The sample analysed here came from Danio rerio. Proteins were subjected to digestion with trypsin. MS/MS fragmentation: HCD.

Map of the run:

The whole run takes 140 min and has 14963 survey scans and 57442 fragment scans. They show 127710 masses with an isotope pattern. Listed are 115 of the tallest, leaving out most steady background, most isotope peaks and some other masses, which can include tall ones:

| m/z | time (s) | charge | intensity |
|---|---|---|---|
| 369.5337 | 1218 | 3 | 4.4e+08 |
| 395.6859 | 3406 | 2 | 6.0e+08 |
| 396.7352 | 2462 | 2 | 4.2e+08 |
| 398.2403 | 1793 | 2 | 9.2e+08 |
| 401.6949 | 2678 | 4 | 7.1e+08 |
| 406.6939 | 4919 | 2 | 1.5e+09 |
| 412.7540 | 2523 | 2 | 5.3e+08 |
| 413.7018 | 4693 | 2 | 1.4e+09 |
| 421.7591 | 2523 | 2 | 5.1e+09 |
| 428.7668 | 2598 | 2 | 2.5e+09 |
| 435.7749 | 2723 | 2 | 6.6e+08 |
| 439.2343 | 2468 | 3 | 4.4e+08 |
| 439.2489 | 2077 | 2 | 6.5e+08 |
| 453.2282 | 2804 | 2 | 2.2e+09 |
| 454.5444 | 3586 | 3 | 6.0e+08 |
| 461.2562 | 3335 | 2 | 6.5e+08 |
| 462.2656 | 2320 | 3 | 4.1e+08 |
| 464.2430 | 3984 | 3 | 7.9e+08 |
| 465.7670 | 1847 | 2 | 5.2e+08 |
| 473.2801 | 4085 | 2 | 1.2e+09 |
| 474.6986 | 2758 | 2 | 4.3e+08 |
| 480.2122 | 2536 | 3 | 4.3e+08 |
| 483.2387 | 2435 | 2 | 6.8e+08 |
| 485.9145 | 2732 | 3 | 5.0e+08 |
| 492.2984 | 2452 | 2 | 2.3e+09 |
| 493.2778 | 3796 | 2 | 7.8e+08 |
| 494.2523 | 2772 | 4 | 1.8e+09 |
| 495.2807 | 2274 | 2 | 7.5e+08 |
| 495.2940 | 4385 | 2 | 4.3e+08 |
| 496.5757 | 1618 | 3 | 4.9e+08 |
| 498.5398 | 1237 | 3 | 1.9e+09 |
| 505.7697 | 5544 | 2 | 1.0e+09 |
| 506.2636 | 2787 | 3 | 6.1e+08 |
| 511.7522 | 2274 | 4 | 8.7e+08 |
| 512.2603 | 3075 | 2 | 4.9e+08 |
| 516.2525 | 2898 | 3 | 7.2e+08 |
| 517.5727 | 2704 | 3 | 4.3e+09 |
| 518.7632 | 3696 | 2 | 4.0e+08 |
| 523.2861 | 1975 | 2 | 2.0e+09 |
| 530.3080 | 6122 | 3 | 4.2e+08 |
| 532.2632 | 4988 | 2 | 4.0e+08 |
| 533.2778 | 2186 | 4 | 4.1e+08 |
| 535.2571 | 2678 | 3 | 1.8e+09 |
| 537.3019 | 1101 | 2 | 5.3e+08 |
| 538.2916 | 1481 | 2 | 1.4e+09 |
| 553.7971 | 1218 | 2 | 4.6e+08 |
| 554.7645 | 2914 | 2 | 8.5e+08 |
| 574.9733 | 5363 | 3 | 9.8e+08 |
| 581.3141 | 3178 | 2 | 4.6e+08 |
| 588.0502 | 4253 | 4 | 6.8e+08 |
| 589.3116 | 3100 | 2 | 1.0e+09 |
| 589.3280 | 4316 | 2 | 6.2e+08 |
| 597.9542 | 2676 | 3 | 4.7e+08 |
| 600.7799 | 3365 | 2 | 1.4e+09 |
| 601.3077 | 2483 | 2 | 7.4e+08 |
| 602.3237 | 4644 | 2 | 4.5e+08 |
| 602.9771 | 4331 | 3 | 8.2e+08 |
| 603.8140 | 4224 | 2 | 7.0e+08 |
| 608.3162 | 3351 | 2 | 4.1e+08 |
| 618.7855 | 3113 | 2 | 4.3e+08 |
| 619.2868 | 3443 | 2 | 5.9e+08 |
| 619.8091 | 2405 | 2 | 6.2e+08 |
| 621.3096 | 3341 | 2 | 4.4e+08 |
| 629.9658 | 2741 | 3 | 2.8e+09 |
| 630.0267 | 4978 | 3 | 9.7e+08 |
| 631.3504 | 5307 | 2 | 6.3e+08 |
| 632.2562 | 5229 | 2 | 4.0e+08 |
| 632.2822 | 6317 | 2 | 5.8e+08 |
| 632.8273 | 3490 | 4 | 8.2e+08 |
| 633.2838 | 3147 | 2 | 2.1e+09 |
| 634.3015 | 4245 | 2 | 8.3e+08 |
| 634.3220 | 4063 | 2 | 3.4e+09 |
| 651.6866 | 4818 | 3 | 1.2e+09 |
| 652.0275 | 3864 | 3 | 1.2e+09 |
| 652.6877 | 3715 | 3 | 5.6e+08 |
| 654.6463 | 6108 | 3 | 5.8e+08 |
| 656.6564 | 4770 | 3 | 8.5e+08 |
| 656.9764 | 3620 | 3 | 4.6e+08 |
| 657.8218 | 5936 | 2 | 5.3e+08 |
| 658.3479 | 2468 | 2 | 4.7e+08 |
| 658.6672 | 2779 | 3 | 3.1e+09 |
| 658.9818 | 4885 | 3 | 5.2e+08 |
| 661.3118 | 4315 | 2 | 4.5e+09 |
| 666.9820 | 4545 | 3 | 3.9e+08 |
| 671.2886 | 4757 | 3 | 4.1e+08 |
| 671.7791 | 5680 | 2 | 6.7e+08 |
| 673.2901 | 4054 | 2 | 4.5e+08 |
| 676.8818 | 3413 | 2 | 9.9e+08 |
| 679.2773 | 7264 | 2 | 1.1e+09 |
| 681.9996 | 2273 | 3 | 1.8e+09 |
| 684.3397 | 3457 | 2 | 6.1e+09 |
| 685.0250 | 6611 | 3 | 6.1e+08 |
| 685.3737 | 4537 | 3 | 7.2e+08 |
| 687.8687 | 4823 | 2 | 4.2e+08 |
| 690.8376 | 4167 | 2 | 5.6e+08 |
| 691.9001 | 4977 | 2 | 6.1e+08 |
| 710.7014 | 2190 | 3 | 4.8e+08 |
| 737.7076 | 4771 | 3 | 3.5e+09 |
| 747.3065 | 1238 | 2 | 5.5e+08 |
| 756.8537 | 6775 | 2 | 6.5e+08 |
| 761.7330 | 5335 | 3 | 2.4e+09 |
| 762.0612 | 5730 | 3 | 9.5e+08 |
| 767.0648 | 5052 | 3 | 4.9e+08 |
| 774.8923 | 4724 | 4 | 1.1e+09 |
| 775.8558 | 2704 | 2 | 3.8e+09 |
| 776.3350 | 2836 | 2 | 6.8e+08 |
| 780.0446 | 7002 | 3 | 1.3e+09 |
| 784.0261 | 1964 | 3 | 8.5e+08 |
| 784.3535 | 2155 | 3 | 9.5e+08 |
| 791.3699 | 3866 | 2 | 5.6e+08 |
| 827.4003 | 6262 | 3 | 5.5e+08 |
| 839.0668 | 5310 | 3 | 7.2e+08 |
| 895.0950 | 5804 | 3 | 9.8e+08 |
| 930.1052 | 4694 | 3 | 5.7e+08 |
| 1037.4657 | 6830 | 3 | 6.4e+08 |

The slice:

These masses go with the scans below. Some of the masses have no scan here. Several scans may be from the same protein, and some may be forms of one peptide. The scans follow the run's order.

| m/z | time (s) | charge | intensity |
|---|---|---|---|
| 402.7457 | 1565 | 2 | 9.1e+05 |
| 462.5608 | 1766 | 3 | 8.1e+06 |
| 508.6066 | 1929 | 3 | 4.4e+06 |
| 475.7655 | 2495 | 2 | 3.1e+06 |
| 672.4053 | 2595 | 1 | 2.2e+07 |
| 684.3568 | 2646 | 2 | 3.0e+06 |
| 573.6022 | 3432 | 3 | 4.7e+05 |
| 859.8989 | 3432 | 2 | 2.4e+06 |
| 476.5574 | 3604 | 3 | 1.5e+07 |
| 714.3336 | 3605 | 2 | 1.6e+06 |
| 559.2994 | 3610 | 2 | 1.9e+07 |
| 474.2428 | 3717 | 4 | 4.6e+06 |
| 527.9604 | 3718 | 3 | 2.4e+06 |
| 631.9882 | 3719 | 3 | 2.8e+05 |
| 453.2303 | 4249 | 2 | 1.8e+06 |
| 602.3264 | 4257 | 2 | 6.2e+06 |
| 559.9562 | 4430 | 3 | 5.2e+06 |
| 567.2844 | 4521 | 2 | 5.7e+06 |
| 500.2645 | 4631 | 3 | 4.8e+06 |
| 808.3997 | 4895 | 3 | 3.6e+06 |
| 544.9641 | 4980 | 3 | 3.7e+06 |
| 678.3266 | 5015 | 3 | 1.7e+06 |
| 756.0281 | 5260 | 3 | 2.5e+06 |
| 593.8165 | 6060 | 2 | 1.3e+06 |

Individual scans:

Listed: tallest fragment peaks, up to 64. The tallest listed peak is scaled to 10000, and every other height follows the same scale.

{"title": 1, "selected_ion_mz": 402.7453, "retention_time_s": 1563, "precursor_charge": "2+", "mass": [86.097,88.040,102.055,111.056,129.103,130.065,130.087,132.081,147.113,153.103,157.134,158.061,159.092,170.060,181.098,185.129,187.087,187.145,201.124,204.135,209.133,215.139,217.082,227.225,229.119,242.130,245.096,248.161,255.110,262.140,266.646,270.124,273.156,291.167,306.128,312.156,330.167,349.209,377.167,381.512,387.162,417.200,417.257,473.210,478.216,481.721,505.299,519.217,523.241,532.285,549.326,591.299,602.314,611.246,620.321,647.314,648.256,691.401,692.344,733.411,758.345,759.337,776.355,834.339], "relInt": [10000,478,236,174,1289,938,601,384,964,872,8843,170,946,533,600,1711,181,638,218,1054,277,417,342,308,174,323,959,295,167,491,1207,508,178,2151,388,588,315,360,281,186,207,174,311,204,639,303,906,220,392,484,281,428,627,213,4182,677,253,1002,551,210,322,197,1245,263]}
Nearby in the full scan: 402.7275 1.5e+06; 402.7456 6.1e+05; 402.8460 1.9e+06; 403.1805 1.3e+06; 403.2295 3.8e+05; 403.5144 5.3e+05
Candidates:
1. LAASLTTK: firm
Source protein: Cytochrome b-c1 complex subunit 2, mitochondrial (uqcrc2b, Q6IQ59)
Labelled peaks:
ion	m/z
y1	147.113
y2	248.161
y3	349.209
y5	549.326
y7	691.401
b2	185.129
y1-18	129.103
y1-17	130.087
a2	157.134
int LT-28	187.145
int SL	201.124
int LT	215.139
immonium L/I	86.097

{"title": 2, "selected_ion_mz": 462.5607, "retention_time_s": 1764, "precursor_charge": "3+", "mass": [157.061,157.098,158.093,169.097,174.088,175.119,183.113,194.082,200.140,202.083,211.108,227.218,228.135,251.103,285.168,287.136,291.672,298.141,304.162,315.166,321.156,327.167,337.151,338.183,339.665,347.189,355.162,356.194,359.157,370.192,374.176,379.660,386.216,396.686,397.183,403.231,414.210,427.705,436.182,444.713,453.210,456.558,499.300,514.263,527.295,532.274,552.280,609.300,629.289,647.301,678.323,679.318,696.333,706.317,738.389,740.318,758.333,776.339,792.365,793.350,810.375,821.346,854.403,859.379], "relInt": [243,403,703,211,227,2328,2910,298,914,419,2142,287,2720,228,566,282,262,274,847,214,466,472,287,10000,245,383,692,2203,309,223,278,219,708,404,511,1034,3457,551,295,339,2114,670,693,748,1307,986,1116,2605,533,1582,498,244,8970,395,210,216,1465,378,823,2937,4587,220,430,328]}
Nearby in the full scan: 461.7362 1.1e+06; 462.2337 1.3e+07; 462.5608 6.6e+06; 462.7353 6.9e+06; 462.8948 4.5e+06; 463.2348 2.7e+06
Candidates: no peptide assigned
Several fragments fit a peptide of similar m/z: LNSGVDYR, 2+, precursor 462.23. Ions: y1 175.119, b2 228.135, b3 315.166, y2 338.183, y3 453.210, y4 552.280, y5 609.300, y6 696.333, y7 810.375

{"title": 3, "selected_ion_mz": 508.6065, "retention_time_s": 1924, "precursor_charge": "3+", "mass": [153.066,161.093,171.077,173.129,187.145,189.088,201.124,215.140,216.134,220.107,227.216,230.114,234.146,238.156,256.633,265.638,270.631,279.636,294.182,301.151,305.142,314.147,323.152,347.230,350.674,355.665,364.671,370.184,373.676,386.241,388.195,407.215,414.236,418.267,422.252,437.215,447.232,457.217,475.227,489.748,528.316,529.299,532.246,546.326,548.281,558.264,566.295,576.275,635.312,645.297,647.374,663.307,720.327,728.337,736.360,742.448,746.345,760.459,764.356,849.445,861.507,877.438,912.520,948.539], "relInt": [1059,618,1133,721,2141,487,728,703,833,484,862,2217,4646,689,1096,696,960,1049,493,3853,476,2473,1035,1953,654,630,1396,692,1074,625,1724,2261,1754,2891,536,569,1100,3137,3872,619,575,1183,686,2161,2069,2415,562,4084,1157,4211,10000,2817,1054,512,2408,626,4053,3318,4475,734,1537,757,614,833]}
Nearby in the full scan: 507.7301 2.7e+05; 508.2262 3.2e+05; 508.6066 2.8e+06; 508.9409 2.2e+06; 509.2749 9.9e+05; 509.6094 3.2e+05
Candidates:
1. RGSSSTSTLTQAISK: firm
Source protein: Cytochrome b-c1 complex subunit 2, mitochondrial (uqcrc2b, Q6IQ59)
Labelled peaks:
ion	m/z
y2	234.146
y3	347.230
y4	418.267
y5	546.326
y6	647.374
y7	760.459
y8	861.507
y9	948.539
b4	388.195
b5	475.227
b6	576.275
b7	663.307
b8	764.356
b9	877.438
b10(2+)	489.748
y2-18	216.134
y4-17(2+)	201.124
y5-18	528.316
y5-17	529.299
y7-18	742.448
y8-18(2+)	422.252
b4-18	370.184
b5-18	457.217
b6-18	558.264
b6-18(2+)	279.636
b7-18	645.297
b7-18(2+)	323.152
b8-18	746.345
b8-18(2+)	373.676
a5	447.232
a6	548.281
a7	635.312
a8	736.360
a9	849.445
int ST-28	161.093
int ST-18	171.077
int TL-28	187.145
int ST	189.088
int TL	215.140
int TQ	230.114
int TQA	301.151
int LTQA	414.236

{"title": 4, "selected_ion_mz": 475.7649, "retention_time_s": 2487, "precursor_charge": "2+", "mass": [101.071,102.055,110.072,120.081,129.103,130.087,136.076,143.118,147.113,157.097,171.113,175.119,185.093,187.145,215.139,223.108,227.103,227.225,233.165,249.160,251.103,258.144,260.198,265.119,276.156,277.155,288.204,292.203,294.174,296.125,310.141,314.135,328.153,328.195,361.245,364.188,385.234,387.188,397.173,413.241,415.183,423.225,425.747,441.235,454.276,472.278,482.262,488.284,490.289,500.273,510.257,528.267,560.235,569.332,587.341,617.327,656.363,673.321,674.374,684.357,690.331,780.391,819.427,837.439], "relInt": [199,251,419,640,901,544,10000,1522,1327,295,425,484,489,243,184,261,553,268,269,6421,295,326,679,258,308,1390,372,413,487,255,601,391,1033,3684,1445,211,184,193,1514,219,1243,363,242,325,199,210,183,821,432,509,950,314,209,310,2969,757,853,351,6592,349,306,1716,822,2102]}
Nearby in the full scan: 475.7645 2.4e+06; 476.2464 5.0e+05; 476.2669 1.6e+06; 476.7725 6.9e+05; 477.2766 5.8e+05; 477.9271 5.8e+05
Candidates:
1. LYSPETIK: firm
Source protein: Unconventional myosin-VI (myo6a, A0A8M9PH95)
Labelled peaks:
ion	m/z
y1	147.113
y2	260.198
y3	361.245
y4	490.289
y5	587.341
y5(2+)	294.174
y6	674.374
y7	837.439
b2	277.155
b3	364.188
y1-18	129.103
y1-17	130.087
y4-18	472.278
y5-18	569.332
y6-18	656.363
y7-18	819.427
b6-18	673.321
a2	249.160
int SP-28	157.097
int SP	185.093
int TI-28	187.145
int TI	215.139
int YS-28	223.108
int PE	227.103
int YS	251.103
int SPE-18	296.125
int PET-18	310.141
int SPE	314.135
int PET	328.153
int SPET	415.183
int PETI	441.235
immonium E	102.055
immonium Y	136.076

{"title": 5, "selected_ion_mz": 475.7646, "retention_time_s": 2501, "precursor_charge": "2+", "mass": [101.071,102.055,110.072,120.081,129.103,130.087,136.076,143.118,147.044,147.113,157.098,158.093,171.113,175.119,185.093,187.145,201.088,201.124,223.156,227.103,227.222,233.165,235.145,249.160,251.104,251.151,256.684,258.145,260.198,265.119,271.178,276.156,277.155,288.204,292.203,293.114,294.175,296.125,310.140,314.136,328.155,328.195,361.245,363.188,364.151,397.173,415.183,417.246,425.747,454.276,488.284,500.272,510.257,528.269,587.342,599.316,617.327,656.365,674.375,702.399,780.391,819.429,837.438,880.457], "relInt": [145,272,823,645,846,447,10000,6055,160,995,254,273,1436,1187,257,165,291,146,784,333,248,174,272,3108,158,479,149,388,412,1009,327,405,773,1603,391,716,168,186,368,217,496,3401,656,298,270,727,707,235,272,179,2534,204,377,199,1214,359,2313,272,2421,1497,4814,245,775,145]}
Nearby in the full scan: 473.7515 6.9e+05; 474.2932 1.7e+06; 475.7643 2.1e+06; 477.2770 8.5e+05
The same precursor as scan 4 and at about the same time. The peaks in common include scan 4's b2, y1, y2, y3, y5, y5(2+), y6 and y7.
Candidates:
1. LYSPETIK: firm
Source protein: Unconventional myosin-VI (myo6a, A0A8M9PH95)
Labelled peaks:
ion	m/z
y1	147.113
y2	260.198
y3	361.245
y5	587.342
y5(2+)	294.175
y6	674.375
y7	837.438
b2	277.155
y1-18	129.103
y1-17	130.087
y6-18	656.365
y7-18	819.429
a2	249.160
int SPE-18	296.125
int SPE	314.136
int SPET	415.183
immonium E	102.055
immonium Y	136.076

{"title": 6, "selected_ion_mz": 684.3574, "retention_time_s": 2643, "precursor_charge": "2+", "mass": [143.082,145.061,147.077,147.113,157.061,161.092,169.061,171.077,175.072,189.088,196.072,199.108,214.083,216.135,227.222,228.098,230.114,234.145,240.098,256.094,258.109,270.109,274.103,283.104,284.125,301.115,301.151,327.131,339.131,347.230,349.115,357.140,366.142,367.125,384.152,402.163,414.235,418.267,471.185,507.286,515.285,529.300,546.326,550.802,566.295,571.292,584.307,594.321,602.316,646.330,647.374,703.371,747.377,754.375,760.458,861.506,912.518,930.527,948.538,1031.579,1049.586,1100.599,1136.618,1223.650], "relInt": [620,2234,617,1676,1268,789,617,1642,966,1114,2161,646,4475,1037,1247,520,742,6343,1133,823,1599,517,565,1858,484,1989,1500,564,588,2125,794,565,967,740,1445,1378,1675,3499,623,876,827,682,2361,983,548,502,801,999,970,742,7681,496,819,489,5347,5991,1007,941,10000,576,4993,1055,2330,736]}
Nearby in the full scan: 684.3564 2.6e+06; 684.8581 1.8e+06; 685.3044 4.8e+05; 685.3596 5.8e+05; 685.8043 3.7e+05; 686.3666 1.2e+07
Against scan 3, this peptide measures about 156.10 Da lighter. Shared peaks include that scan's y2, y3, y4, y5, y6, y7, y8 and y9.
Candidates:
1. GSSSTSTLTQAISK: firm
Source protein: Cytochrome b-c1 complex subunit 2, mitochondrial (uqcrc2b, Q6IQ59)
Labelled peaks:
ion	m/z
y1	147.113
y2	234.145
y3	347.230
y4	418.267
y5	546.326
y6	647.374
y7	760.458
y8	861.506
y9	948.538
y10	1049.586
y11	1136.618
y12	1223.650
b2	145.061
y2-18	216.135
y5-17	529.300
y9-18	930.527
y10-18	1031.579
b3-18	214.083
b4-18	301.115
b5-18	402.163
int SS-28	147.077
int SS-18	157.061
int ST-28	161.092
int ST-18	171.077
int SS	175.072
int ST	189.088
int TQ	230.114
int TQA	301.151
int LTQA	414.235

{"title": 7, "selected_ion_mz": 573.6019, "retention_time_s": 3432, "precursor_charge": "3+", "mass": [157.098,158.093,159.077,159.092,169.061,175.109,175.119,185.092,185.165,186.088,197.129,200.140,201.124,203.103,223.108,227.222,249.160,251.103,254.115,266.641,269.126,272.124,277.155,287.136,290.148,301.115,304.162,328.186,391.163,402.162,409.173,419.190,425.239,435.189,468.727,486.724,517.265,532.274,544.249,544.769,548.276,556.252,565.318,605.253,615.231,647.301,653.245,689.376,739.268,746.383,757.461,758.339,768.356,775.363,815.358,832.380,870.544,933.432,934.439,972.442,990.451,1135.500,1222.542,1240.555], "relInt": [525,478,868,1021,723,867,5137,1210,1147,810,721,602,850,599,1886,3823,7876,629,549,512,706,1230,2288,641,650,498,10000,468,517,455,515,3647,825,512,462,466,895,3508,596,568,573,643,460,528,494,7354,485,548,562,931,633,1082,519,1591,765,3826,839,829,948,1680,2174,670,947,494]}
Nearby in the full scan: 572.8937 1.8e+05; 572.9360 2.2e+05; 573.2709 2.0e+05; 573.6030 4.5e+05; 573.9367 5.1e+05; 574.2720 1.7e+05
Candidates:
1. YLTTSYGTGQDIDER: firm
Source protein: Unconventional myosin-VI (myo6a, A0A8M9PH95)
Labelled peaks:
ion	m/z
y1	175.119
y2	304.162
y3	419.190
y4	532.274
y4(2+)	266.641
y5	647.301
y6	775.363
y7	832.380
y8	933.432
y9	990.451
y11	1240.555
b2	277.155
y1-17	158.093
y2-17	287.136
y3-17	402.162
y6-17	758.339
y7-17	815.358
y9-18	972.442
y9-18(2+)	486.724
y10-18	1135.500
y11-18	1222.542
b5-18	548.276
b7-18	768.356
a2	249.160
int GT	159.077
int TT-28	175.109
int TT-18	185.092
int GQ	186.088
int TT	203.103
int SY-28	223.108
int SY	251.103
int GQD	301.115
int TSYG	409.173
y8 13C	934.439

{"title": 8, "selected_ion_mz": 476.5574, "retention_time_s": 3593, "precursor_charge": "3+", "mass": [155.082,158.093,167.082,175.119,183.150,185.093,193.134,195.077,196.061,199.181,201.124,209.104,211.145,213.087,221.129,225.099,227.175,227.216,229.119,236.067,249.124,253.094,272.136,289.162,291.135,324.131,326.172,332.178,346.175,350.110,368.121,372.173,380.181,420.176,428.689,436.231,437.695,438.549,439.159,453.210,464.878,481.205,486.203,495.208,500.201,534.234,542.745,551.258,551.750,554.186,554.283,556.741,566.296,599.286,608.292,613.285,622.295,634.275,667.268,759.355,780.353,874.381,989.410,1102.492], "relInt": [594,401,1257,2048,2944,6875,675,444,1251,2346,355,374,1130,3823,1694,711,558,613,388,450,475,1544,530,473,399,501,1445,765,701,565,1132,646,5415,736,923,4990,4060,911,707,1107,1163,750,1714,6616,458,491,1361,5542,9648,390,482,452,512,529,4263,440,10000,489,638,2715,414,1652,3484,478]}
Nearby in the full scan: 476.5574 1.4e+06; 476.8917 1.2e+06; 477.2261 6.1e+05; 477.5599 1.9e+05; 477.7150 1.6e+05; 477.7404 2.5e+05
Candidates:
1. DPLLDDHADFNR: firm
Source protein: Unconventional myosin-VI (myo6a, A0A8M9PH95)
Labelled peaks:
ion	m/z
y1	175.119
y2	289.162
y3	436.231
y4	551.258
y5	622.295
y6	759.355
y6(2+)	380.181
y7	874.381
y7(2+)	437.695
y8	989.410
y8(2+)	495.208
y9	1102.492
y9(2+)	551.750
y10(2+)	608.292
b2	213.087
b3	326.172
b5	554.283
y1-17	158.093
y2-17	272.136
y4-17	534.234
y7-18(2+)	428.689
y8-18(2+)	486.203
y9-18(2+)	542.745
y10-18(2+)	599.286
b2-18	195.077
a2	185.093
int PL-28	183.150
int LL-28	199.181
int LD-28	201.124
int HA	209.104
int PL	211.145
int DH-28	225.099
int LL	227.175
int LD	229.119
int DH	253.094
int DHA	324.131
int DDH	368.121
int DDHA	439.159
int LDDH	481.205

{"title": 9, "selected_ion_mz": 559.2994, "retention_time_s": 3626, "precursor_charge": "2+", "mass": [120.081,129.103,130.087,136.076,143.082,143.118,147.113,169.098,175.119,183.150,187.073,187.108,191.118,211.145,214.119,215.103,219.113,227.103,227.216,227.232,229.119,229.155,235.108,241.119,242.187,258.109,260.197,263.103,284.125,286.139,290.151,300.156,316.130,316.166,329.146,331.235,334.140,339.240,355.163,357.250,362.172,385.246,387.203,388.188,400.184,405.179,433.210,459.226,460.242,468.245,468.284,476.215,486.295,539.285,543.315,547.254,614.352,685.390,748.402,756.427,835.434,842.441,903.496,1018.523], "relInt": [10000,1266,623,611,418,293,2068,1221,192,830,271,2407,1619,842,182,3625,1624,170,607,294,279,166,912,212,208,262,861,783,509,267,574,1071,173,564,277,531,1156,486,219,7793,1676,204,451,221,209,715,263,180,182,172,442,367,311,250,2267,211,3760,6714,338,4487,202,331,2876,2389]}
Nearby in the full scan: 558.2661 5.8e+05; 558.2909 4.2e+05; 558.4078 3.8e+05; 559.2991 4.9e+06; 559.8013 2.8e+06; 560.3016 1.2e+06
Candidates:
1. VDFAAAGEPLK: firm
Source protein: Cytochrome b-c1 complex subunit 2, mitochondrial (uqcrc2b, Q6IQ59)
Labelled peaks:
ion	m/z
y1	147.113
y2	260.197
y3	357.250
y4	486.295
y5	543.315
y6	614.352
y7	685.390
y8	756.427
y9	903.496
y10	1018.523
b2	215.103
b3	362.172
b4	433.210
y1-18	129.103
y1-17	130.087
y2-18	242.187
y3-18	339.240
y4-18	468.284
a2	187.108
int AA	143.082
int PL-28	183.150
int GE	187.073
int FA-28	191.118
int PL	211.145
int AAA	214.119
int FA	219.113
int EP	227.103
int DF-28	235.108
int AGE	258.109
int DF	263.103
int GEP	284.125
int FAA	290.151
int AAGE	329.146
int DFA	334.140
int AGEP	355.163
int DFAA	405.179
immonium F	120.081

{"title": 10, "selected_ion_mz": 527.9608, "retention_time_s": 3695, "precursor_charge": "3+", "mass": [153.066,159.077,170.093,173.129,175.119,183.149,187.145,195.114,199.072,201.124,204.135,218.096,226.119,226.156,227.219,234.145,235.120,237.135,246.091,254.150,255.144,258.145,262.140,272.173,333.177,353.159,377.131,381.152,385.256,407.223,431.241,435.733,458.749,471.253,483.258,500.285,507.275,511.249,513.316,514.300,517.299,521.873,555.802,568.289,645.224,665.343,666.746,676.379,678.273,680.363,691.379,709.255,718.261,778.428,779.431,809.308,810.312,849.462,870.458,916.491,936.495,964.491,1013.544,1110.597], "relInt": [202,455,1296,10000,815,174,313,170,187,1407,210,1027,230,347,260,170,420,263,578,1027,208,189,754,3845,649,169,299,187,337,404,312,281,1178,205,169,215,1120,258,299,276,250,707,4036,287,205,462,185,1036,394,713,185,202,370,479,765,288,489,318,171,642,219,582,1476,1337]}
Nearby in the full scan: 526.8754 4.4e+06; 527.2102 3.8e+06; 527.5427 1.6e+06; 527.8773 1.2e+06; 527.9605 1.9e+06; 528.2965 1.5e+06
Candidates:
1. SLGTLPPHVYAIADK: firm
Source protein: Unconventional myosin-VI (myo6a, A0A8M9PH95)
Labelled peaks:
ion	m/z
y2	262.140
y3	333.177
y5	517.299
y6	680.363
y7	779.431
y8	916.491
y8(2+)	458.749
y9	1013.544
y9(2+)	507.275
y10	1110.597
y10(2+)	555.802
y13(2+)	691.379
b2	201.124
b3	258.145
a2	173.129
int GT	159.077
int PP	195.114
int PH	235.120
int HV	237.135
int PPHV	431.241
int PHVYA	568.289
int PPHVYA	665.343

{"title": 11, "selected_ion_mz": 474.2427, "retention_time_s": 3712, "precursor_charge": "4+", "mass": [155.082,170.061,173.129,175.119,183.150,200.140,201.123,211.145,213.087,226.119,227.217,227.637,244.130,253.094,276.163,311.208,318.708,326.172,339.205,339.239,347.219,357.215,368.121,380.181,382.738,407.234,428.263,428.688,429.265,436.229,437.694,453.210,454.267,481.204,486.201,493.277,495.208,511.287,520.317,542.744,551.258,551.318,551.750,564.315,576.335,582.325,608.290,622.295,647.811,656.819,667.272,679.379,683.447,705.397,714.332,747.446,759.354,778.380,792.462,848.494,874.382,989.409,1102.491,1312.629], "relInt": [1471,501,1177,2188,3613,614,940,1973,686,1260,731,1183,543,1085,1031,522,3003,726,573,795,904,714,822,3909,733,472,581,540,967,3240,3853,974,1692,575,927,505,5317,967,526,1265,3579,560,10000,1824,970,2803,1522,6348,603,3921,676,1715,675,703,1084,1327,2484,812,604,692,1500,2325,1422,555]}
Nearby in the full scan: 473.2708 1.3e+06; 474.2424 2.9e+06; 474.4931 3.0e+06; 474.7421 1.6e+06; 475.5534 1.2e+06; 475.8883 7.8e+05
Relative to scan 8, this peptide measures about 466.29 Da heavier. Recurring here: that scan's y6(2+), y7, y7(2+), y8, y8(2+), y9, y9(2+) and y10(2+). Shifted by that mass: that scan's b2 to 679.379 (b7 here), b3 to 792.462 (b8 here).
Candidates:
1. AGPLKDPLLDDHADFNR: firm
Source protein: Unconventional myosin-VI (myo6a, A0A8M9PH95)
Labelled peaks:
ion	m/z
y1	175.119
y3	436.229
y4	551.258
y5	622.295
y6	759.354
y6(2+)	380.181
y7	874.382
y7(2+)	437.694
y8	989.409
y8(2+)	495.208
y9	1102.491
y9(2+)	551.750
y10(2+)	608.290
y11	1312.629
y11(2+)	656.819
y12(2+)	714.332
y13(2+)	778.380
b3	226.119
b4	339.205
b6	582.325
b7	679.379
b8	792.462
y7-18(2+)	428.688
y8-18(2+)	486.201
y9-18(2+)	542.744
y11-18(2+)	647.811
b6-18	564.315
a4	311.208
int GP	155.082
int PL-28	183.150
int PL	211.145
int DP	213.087
int KD	244.130
int DH	253.094
int DPL	326.172
int PLK	339.239
int LKD	357.215
int DDH	368.121
int PLKD	454.267
int LDDH	481.204
int PLKDP	551.318

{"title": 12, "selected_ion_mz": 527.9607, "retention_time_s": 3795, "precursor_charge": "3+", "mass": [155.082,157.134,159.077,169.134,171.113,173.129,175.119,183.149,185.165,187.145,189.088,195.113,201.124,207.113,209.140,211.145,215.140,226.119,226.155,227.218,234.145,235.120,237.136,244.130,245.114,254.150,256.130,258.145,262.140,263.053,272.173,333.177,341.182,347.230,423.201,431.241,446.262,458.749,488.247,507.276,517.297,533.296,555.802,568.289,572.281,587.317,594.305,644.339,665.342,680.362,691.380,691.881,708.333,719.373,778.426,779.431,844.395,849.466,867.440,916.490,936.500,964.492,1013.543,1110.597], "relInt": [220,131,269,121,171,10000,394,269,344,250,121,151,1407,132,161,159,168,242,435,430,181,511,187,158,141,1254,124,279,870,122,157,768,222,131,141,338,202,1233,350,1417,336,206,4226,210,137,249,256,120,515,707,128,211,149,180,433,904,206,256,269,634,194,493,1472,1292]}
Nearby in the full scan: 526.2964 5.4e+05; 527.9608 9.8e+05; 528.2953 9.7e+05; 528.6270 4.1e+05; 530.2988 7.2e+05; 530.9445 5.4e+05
Same precursor as scan 10, but 2 min later. The peaks in common include that scan's y7, y8, y8(2+), y9, y9(2+), y10, y10(2+) and y13(2+).
Candidates:
1. SLGTLPPHVYAIADK: firm
Source protein: Unconventional myosin-VI (myo6a, A0A8M9PH95)
Labelled peaks:
ion	m/z
y2	262.140
y3	333.177
y4	446.262
y5	517.297
y6	680.362
y7	779.431
y8	916.490
y8(2+)	458.749
y9	1013.543
y9(2+)	507.276
y10	1110.597
y10(2+)	555.802
y13(2+)	691.380
b2	201.124
b3	258.145
b10(2+)	533.296
y2-18	244.130
y2-17	245.114
b4-18	341.182
a2	173.129
int GT	159.077
int LG	171.113
int LP-28	183.149
int TL-28	187.145
int PP	195.113
int HV-28	209.140
int LP	211.145
int TL	215.140
int PH	235.120
int HV	237.136
int PPHV	431.241
int PHVYA	568.289
int PPHVY	594.305
int PPHVYA	665.342
y13(2+) 13C	691.881

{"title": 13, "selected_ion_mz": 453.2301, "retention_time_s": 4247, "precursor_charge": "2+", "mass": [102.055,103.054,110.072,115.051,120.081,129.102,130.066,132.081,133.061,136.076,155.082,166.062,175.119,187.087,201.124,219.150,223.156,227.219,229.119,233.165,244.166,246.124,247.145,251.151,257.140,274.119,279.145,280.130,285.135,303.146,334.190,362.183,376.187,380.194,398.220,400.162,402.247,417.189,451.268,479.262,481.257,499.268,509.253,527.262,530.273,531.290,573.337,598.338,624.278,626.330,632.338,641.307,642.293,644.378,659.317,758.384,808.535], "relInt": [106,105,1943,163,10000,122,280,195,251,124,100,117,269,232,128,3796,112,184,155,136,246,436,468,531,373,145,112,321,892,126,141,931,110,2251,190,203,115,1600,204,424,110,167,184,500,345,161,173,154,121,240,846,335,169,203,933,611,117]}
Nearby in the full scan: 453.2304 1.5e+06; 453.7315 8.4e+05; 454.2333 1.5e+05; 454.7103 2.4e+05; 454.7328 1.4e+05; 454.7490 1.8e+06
Candidates:
1. FVEIHFN: firm
Source protein: Unconventional myosin-VI (myo6a, A0A8M9PH95)
Labelled peaks:
ion	m/z
y1	133.061
y2	280.130
y3	417.189
y4	530.273
y5	659.317
y6	758.384
b2	247.145
b3	376.187
b5	626.330
y1-18	115.051
y3-17	400.162
y5-18	641.307
y5-17	642.293
a2	219.150
a5	598.338
int VE-28	201.124
int IH-28	223.156
int VE	229.119
int IH	251.151
int HF-28	257.140
int HF	285.135
int EIH-18	362.183
int EIH	380.194
int IHF	398.220
int VEIH	479.262
int EIHF	527.262
immonium E	102.055
immonium H	110.072
immonium F	120.081

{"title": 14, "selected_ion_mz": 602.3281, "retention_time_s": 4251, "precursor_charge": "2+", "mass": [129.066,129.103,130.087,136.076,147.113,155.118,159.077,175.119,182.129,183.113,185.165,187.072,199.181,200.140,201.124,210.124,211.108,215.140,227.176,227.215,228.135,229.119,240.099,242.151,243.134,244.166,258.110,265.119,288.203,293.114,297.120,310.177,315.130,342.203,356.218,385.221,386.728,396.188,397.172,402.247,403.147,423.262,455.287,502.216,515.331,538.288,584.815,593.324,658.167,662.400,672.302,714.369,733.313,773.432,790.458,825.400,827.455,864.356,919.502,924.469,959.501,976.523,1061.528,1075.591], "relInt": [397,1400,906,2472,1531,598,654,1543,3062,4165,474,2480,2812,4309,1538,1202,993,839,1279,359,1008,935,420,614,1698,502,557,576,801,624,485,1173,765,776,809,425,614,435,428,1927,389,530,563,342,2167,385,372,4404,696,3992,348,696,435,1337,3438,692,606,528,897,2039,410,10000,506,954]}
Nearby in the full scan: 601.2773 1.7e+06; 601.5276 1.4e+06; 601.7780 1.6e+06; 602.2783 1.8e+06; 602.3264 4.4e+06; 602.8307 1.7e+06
Candidates:
1. QVGEQFLNIR: firm
Source protein: Cytochrome b-c1 complex subunit 2, mitochondrial (uqcrc2b, Q6IQ59)
Labelled peaks:
ion	m/z
y1	175.119
y2	288.203
y3	402.247
y4	515.331
y5	662.400
y6	790.458
y7	919.502
y8	976.523
y9	1075.591
b2	228.135
y3-17	385.221
y6-17	773.432
y8-17	959.501
b2-18	210.124
b2-17	211.108
b4-18	396.188
b4-17	397.172
b6-17	672.302
a2	200.140
p-18(2+)	593.324
int GE-28	159.077
int GE	187.072
int EQ-18	240.099
int EQ	258.110
int GEQ-18	297.120
int GEQ	315.130
Another precursor seems to contribute: KLEDDILIMDDQNNK, 3+, precursor 601.97. Ions: y1 147.113, b6 714.369, y6 733.313, b7 827.455, y7 864.356

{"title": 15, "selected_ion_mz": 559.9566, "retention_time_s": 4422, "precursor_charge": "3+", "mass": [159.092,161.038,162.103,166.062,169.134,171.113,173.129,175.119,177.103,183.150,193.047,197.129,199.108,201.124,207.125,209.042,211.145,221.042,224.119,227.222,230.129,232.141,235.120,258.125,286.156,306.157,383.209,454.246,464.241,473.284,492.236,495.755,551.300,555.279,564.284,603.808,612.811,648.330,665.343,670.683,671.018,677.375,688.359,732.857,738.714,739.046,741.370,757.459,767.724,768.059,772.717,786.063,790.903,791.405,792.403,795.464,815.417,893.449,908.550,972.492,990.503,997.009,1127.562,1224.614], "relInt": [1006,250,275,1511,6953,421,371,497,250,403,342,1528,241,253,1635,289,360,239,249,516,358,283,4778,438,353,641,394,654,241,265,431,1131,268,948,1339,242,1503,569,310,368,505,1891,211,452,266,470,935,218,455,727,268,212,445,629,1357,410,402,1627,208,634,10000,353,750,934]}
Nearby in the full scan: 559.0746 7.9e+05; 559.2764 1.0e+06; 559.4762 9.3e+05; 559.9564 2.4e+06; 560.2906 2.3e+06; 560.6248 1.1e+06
Candidates:
1. PVWAPHPTDGFQLGR: firm
Source protein: Unconventional myosin-VI (myo6a, A0A8M9PH95)
Labelled peaks:
ion	m/z
y1	175.119
y2	232.141
y4	473.284
y6	677.375
y7	792.403
y8	893.449
y9	990.503
y9(2+)	495.755
y10	1127.562
y10(2+)	564.284
y11	1224.614
y11(2+)	612.811
y12(2+)	648.330
y13(2+)	741.370
y14(2+)	790.903
b2	197.129
b3	383.209
b4	454.246
b5	551.300
b6	688.359
y9-18	972.492
y10-18(2+)	555.279
y11-18(2+)	603.808
y13-17(2+)	732.857
a2	169.134
int LG	171.113
int PT	199.108
int PH-28	207.125
int WA-28	230.129
int PH	235.120
int WA	258.125
int VW	286.156
int APH	306.157
int WAPH	492.236
immonium W	159.092
y14(2+) 13C	791.405

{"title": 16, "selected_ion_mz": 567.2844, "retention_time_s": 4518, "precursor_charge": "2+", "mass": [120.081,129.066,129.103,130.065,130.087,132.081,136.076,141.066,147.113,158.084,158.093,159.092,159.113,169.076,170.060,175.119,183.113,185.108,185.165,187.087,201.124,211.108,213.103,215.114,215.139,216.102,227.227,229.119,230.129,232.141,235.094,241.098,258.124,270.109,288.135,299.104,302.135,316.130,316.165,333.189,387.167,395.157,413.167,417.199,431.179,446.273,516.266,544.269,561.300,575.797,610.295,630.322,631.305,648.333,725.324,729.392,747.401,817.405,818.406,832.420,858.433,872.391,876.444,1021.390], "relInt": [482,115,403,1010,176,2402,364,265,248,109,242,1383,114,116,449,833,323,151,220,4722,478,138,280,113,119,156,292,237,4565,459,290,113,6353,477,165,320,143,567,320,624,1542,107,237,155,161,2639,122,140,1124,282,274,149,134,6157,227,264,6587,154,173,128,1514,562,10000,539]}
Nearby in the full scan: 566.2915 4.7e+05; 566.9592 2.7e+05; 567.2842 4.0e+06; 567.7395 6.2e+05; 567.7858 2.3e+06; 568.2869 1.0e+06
Candidates:
1. AWEVSDLTGR: firm
Source protein: Cytochrome b-c1 complex subunit 2, mitochondrial (uqcrc2b, Q6IQ59)
Labelled peaks:
ion	m/z
y1	175.119
y2	232.141
y3	333.189
y4	446.273
y5	561.300
y6	648.333
y7	747.401
y8	876.444
b2	258.124
b3	387.167
y1-17	158.093
y2-17	215.114
y3-17	316.165
y5-17	544.269
y6-18	630.322
y6-17	631.305
y7-18	729.392
y8-18	858.433
a2	230.129
int EV-28	201.124
int EV-18	211.108
int LT	215.139
int EV	229.119
int WE-28	288.135
int VSD	302.135
int WE	316.130
int SDLT	417.199
int EVSD	431.179
immonium W	159.092

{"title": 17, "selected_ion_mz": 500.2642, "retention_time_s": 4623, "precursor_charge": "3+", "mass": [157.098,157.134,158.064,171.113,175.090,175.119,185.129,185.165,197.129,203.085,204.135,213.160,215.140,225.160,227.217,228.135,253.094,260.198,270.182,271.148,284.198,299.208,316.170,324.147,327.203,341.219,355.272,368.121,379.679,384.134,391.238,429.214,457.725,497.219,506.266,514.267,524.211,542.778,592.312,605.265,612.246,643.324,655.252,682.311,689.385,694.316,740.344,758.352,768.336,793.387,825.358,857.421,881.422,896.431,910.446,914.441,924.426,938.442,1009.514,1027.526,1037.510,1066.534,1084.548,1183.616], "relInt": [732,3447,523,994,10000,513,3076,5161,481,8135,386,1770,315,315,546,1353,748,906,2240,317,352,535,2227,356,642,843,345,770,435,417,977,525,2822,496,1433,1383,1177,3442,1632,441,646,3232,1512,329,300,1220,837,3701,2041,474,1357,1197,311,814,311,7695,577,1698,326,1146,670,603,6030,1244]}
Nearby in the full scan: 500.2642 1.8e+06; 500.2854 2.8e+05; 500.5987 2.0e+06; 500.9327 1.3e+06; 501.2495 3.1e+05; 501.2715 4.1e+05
Candidates:
1. MALVGLGVDHDMLK: firm
Source protein: Cytochrome b-c1 complex subunit 2, mitochondrial (uqcrc2b, Q6IQ59)
Labelled peaks:
ion	m/z
y2	260.198
y3	391.238
y4	506.266
y5	643.324
y6	758.352
y6(2+)	379.679
y7	857.421
y7(2+)	429.214
y8	914.441
y8(2+)	457.725
y9	1027.526
y9(2+)	514.267
y10	1084.548
y10(2+)	542.778
y11	1183.616
y11(2+)	592.312
b2	203.085
b3	316.170
y6-18	740.344
y8-18	896.431
y9-18	1009.514
y10-18	1066.534
a2	175.090
int VG	157.098
int AL-28	157.134
int GL	171.113
int AL	185.129
int LV-28	185.165
int LV	213.160
int GLG	228.135
int DH	253.094
int LVG	270.182
int ALV	284.198
int VGLG	327.203
int ALVG	341.219
int DHD	368.121
int HDM	384.134
int HDML	497.219

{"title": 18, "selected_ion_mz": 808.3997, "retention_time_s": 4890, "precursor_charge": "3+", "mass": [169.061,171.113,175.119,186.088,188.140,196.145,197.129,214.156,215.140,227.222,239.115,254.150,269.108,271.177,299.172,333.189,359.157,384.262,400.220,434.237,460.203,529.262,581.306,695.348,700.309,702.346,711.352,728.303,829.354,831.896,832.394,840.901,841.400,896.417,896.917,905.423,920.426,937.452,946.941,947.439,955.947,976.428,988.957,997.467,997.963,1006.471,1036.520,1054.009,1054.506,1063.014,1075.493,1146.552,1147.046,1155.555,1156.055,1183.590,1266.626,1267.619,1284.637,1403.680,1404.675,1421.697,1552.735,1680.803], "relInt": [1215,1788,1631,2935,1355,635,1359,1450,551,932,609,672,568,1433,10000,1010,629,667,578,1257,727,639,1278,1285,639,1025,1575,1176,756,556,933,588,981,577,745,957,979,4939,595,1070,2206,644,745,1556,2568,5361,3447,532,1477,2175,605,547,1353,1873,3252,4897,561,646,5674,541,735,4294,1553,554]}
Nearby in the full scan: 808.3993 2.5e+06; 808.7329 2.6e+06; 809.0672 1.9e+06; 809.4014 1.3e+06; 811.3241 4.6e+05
Candidates:
1. IGQITTEQMHTFVQNNFTSAR: firm
Source protein: Cytochrome b-c1 complex subunit 2, mitochondrial (uqcrc2b, Q6IQ59)
Labelled peaks:
ion	m/z
y1	175.119
y3	333.189
y4	434.237
y5	581.306
y6	695.348
y8	937.452
y9	1036.520
y10	1183.590
y11	1284.637
y12	1421.697
y12(2+)	711.352
y13	1552.735
y14	1680.803
y14(2+)	840.901
y15(2+)	905.423
y16(2+)	955.947
y17(2+)	1006.471
y18(2+)	1063.014
y20(2+)	1155.555
b2	171.113
b3	299.172
y8-17	920.426
y11-18	1266.626
y11-17	1267.619
y12-18	1403.680
y12-17	1404.675
y12-18(2+)	702.346
y14-18(2+)	831.896
y14-17(2+)	832.394
y15-18(2+)	896.417
y15-17(2+)	896.917
y16-18(2+)	946.941
y16-17(2+)	947.439
y17-18(2+)	997.467
y17-17(2+)	997.963
y18-18(2+)	1054.009
y18-17(2+)	1054.506
y20-18(2+)	1146.552
y20-17(2+)	1147.046
a3	271.177
int GQ	186.088
int IT-18	197.129
int IT	215.140
int HT	239.115
int MH	269.108
int TEQ	359.157
int GQIT	400.220
int TTEQ	460.203
y14(2+) 13C	841.400
y20(2+) 13C	1156.055

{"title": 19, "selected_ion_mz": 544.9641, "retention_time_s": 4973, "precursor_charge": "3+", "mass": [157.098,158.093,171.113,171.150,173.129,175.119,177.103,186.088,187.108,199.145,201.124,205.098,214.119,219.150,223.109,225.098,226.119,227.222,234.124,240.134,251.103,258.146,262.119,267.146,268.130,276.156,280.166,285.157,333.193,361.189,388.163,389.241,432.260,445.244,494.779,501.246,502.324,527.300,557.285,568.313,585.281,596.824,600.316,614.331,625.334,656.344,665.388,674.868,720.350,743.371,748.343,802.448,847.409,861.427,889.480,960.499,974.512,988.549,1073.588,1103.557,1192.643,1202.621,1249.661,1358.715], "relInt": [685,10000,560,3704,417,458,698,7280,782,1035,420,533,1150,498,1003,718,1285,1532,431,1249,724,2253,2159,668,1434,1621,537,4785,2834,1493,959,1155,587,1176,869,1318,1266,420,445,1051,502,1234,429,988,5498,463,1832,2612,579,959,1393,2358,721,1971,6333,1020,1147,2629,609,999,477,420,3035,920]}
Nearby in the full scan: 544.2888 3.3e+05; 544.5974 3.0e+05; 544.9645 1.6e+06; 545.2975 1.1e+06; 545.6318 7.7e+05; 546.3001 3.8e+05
Candidates:
1. NAVVGGFVSHYLLEK: firm
Source protein: Unconventional myosin-VI (myo6a, A0A8M9PH95)
Labelled peaks:
ion	m/z
y2	276.156
y3	389.241
y4	502.324
y5	665.388
y6	802.448
y7	889.480
y7(2+)	445.244
y8	988.549
y8(2+)	494.779
y9(2+)	568.313
y10	1192.643
y10(2+)	596.824
y11	1249.661
y11(2+)	625.334
y12(2+)	674.868
b2	186.088
b3	285.157
y2-18	258.146
b3-18	267.146
b3-17	268.130
a2	158.093
int VG	157.098
int AV	171.113
int VV-28	171.150
int GF-28	177.103
int VS	187.108
int VV	199.145
int GF	205.098
int VGG	214.119
int SH	225.098
int GGF	262.119
int VGGF	361.189
int SHY	388.163
int SHYL	501.246
int HYLL	527.300

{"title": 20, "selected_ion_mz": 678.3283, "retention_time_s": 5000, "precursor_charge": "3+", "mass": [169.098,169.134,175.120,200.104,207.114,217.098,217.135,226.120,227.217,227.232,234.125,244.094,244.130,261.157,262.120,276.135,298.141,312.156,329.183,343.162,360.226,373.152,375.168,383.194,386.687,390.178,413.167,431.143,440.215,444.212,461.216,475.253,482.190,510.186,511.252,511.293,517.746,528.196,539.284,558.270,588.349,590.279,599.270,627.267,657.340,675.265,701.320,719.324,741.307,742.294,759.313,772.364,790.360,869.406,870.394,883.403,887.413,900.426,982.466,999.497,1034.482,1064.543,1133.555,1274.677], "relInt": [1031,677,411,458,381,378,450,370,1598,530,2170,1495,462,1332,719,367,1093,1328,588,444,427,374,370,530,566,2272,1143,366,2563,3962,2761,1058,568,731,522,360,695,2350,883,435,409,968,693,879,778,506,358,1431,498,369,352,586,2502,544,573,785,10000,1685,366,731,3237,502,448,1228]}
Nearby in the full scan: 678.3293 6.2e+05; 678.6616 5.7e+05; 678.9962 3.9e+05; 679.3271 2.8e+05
Candidates:
1. NFQAPVDQVFPAEDDVNK: firm
Source protein: Unconventional myosin-VI (myo6a, A0A8M9PH95)
Labelled peaks:
ion	m/z
y2	261.157
y3	360.226
y4	475.253
y5	590.279
y6	719.324
y7	790.360
y8	887.413
y8(2+)	444.212
y9	1034.482
y9(2+)	517.746
y10	1133.555
b2	262.120
b3	390.178
b4	461.216
b5	558.270
b6	657.340
b7	772.364
b8	900.426
b9	999.497
y2-17	244.130
y6-18	701.320
y8-18	869.406
y8-17	870.394
b3-17	373.152
b8-17	883.403
b9-17	982.466
a2	234.125
int AP	169.098
int QA	200.104
int DQ	244.094
int FQ	276.135
int PAE	298.141
int PVD	312.156
int VDQ	343.162
int APVD	383.194
int PAED	413.167
int AEDD	431.143
int PVDQ	440.215
int PAEDD	528.196
int PVDQV	539.284
int PAEDDV	627.267

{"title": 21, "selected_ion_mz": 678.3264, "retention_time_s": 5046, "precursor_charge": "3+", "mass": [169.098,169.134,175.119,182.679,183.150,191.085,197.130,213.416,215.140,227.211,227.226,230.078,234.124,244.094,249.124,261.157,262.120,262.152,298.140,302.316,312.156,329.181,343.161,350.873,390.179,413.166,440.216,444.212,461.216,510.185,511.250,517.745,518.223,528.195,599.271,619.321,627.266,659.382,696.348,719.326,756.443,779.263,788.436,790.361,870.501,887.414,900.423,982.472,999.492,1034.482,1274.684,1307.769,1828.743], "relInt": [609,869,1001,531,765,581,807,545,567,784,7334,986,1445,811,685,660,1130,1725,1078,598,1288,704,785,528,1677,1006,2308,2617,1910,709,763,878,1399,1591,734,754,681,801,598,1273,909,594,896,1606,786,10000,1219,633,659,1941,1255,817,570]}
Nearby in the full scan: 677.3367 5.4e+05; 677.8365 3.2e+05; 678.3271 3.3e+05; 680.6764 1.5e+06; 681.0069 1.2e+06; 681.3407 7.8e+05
Same precursor as scan 20. Recurring here: that scan's b9, y2, y6, y7, y8, y8(2+), y9 and y9(2+).
Candidates:
1. NFQAPVDQVFPAEDDVNK: firm
Source protein: Unconventional myosin-VI (myo6a, A0A8M9PH95)
Labelled peaks:
ion	m/z
y2	261.157
y6	719.326
y7	790.361
y8	887.414
y8(2+)	444.212
y9	1034.482
y9(2+)	517.745
b2	262.120
b3	390.179
b4	461.216
b8	900.423
b9	999.492
b9-17	982.472
a2	234.124
int AP	169.098
int PV-28	169.134
int PV	197.130
int DQ	244.094
int PAE	298.140
int PVD	312.156
int VDQ	343.161
int PAED	413.166
int PVDQ	440.216
int PAEDD	528.195
int PAEDDV	627.266

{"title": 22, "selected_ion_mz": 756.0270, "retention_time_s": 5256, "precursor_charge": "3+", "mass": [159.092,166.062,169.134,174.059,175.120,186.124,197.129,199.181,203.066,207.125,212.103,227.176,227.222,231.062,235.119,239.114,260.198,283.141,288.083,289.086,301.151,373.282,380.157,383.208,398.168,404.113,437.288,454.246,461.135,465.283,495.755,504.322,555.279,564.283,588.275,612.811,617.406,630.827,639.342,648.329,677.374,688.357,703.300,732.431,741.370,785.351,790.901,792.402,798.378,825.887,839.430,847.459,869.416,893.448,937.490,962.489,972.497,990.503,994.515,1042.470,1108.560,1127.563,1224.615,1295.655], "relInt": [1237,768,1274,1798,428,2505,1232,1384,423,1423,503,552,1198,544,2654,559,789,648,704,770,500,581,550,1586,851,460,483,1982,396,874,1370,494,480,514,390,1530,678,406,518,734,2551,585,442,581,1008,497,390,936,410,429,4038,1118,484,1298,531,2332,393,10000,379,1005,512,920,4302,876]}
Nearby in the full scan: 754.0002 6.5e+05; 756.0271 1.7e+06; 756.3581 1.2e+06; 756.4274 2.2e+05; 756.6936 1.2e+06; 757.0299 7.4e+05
Against scan 15, this peptide measures about 588.21 Da heavier. The peaks in common include that scan's y9(2+), y10, y10(2+), y11, y11(2+), y12(2+), y13(2+) and y14(2+). Moved by the same mass: that scan's b2 to 785.351 (b7 here), b4 to 1042.470 (b9 here).
Candidates:
1. [Acetyl]-MDDGKPVWAPHPTDGFQLGR: firm
Source protein: Unconventional myosin-VI (myo6a, A0A8M9PH95)
Labelled peaks:
ion	m/z
y1	175.120
y6	677.374
y7	792.402
y8	893.448
y9	990.503
y9(2+)	495.755
y10	1127.563
y10(2+)	564.283
y11	1224.615
y11(2+)	612.811
y12	1295.655
y12(2+)	648.329
y13(2+)	741.370
y14(2+)	790.901
y15(2+)	839.430
b1	174.059
b2	289.086
b3	404.113
b4	461.135
b7	785.351
b9	1042.470
y9-18	972.497
y10-18(2+)	555.279
int PV-28	169.134
int GK	186.124
int PV	197.129
int DD-28	203.066
int PH-28	207.125
int DD	231.062
int PH	235.119
int DDG	288.083
int DGK	301.151
int PVW	383.208
int PVWA	454.246
int PVWAPH	688.357
immonium W	159.092

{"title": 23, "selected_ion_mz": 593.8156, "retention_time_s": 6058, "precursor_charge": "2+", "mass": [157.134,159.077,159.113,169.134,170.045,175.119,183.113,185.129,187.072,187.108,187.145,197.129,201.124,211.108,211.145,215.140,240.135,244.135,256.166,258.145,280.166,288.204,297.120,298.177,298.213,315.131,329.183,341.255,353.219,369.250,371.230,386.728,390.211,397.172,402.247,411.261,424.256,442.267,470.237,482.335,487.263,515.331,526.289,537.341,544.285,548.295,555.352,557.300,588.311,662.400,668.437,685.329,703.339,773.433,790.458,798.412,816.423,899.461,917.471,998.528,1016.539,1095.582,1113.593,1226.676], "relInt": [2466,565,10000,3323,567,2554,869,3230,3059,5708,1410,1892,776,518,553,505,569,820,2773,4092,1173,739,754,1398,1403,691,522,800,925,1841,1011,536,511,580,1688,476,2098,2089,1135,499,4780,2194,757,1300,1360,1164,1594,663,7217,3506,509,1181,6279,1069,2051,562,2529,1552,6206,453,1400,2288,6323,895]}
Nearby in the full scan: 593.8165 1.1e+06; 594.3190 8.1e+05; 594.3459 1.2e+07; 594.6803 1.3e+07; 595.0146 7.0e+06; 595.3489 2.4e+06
Compared with scan 14, this peptide measures about 17.02 Da lighter. Recurring here: scan 14's y1, y2, y3, y4, y5 and y6. Shifted by that mass: scan 14's b2 to 211.108.
Candidates:
1. [Gln->pyro-Glu]-QVGEQFLNIR: good
Source protein: Cytochrome b-c1 complex subunit 2, mitochondrial (uqcrc2b, Q6IQ59)
Labelled peaks:
ion	m/z
y1	175.119
y2	288.204
y3	402.247
y4	515.331
y5	662.400
y6	790.458
b2	211.108
b4	397.172
y6-17	773.433
a2	183.113
a3	240.135
Another precursor seems to contribute: SVALAILPVTLDTPTNR, 3+, precursor 594.35. Ions: b2 187.108, b3 258.145, b4 371.230, y3 390.211, b5 442.267, y4 487.263, b6 555.352, y5 588.311, b7 668.437, y6 703.339, y7 816.423, y8 917.471, y9 1016.539, y10 1113.593, y11 1226.676

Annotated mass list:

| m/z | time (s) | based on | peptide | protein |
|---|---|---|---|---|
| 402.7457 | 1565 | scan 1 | LAASLTTK | uqcrc2b |
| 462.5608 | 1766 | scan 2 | not assigned | - |
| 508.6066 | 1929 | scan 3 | RGSSSTSTLTQAISK | uqcrc2b |
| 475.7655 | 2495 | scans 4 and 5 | LYSPETIK | myo6a |
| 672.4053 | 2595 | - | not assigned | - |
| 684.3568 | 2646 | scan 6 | GSSSTSTLTQAISK | uqcrc2b |
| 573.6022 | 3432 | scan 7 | YLTTSYGTGQDIDER | myo6a |
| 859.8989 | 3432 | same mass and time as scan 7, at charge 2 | YLTTSYGTGQDIDER | myo6a |
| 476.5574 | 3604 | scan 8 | DPLLDDHADFNR | myo6a |
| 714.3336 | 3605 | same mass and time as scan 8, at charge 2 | DPLLDDHADFNR | myo6a |
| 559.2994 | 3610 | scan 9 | VDFAAAGEPLK | uqcrc2b |
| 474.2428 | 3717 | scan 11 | AGPLKDPLLDDHADFNR | myo6a |
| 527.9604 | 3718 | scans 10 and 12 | SLGTLPPHVYAIADK | myo6a |
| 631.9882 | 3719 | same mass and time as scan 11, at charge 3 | AGPLKDPLLDDHADFNR | myo6a |
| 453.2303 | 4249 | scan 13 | FVEIHFN | myo6a |
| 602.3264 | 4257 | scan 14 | QVGEQFLNIR | uqcrc2b |
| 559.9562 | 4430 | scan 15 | PVWAPHPTDGFQLGR | myo6a |
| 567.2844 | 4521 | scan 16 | AWEVSDLTGR | uqcrc2b |
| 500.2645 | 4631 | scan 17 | MALVGLGVDHDMLK | uqcrc2b |
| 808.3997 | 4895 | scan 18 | IGQITTEQMHTFVQNNFTSAR | uqcrc2b |
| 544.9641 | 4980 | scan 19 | NAVVGGFVSHYLLEK | myo6a |
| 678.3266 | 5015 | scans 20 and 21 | NFQAPVDQVFPAEDDVNK | myo6a |
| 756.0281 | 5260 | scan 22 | [Acetyl]-MDDGKPVWAPHPTDGFQLGR | myo6a |
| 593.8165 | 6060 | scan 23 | [Gln->pyro-Glu]-QVGEQFLNIR | uqcrc2b |

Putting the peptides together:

- Scans 1, 3, 6, 9, 14, 16, 17, 18 and 23: 8 peptides of Cytochrome b-c1 complex subunit 2, mitochondrial (uqcrc2b, Q6IQ59). These scans cover residues 23-33, 86-93, 149-158, 198-242 and 302-316 of its 454 residues.
- Scans 4, 5, 7, 8, 10, 11, 12, 13, 15, 19, 20, 21 and 22: 10 peptides of Unconventional myosin-VI (myo6a, A0A8M9PH95). These scans cover residues 1-20, 40-57, 106-113, 119-133, 167-181, 209-215, 218-232 and 303-319 of its 1288 residues.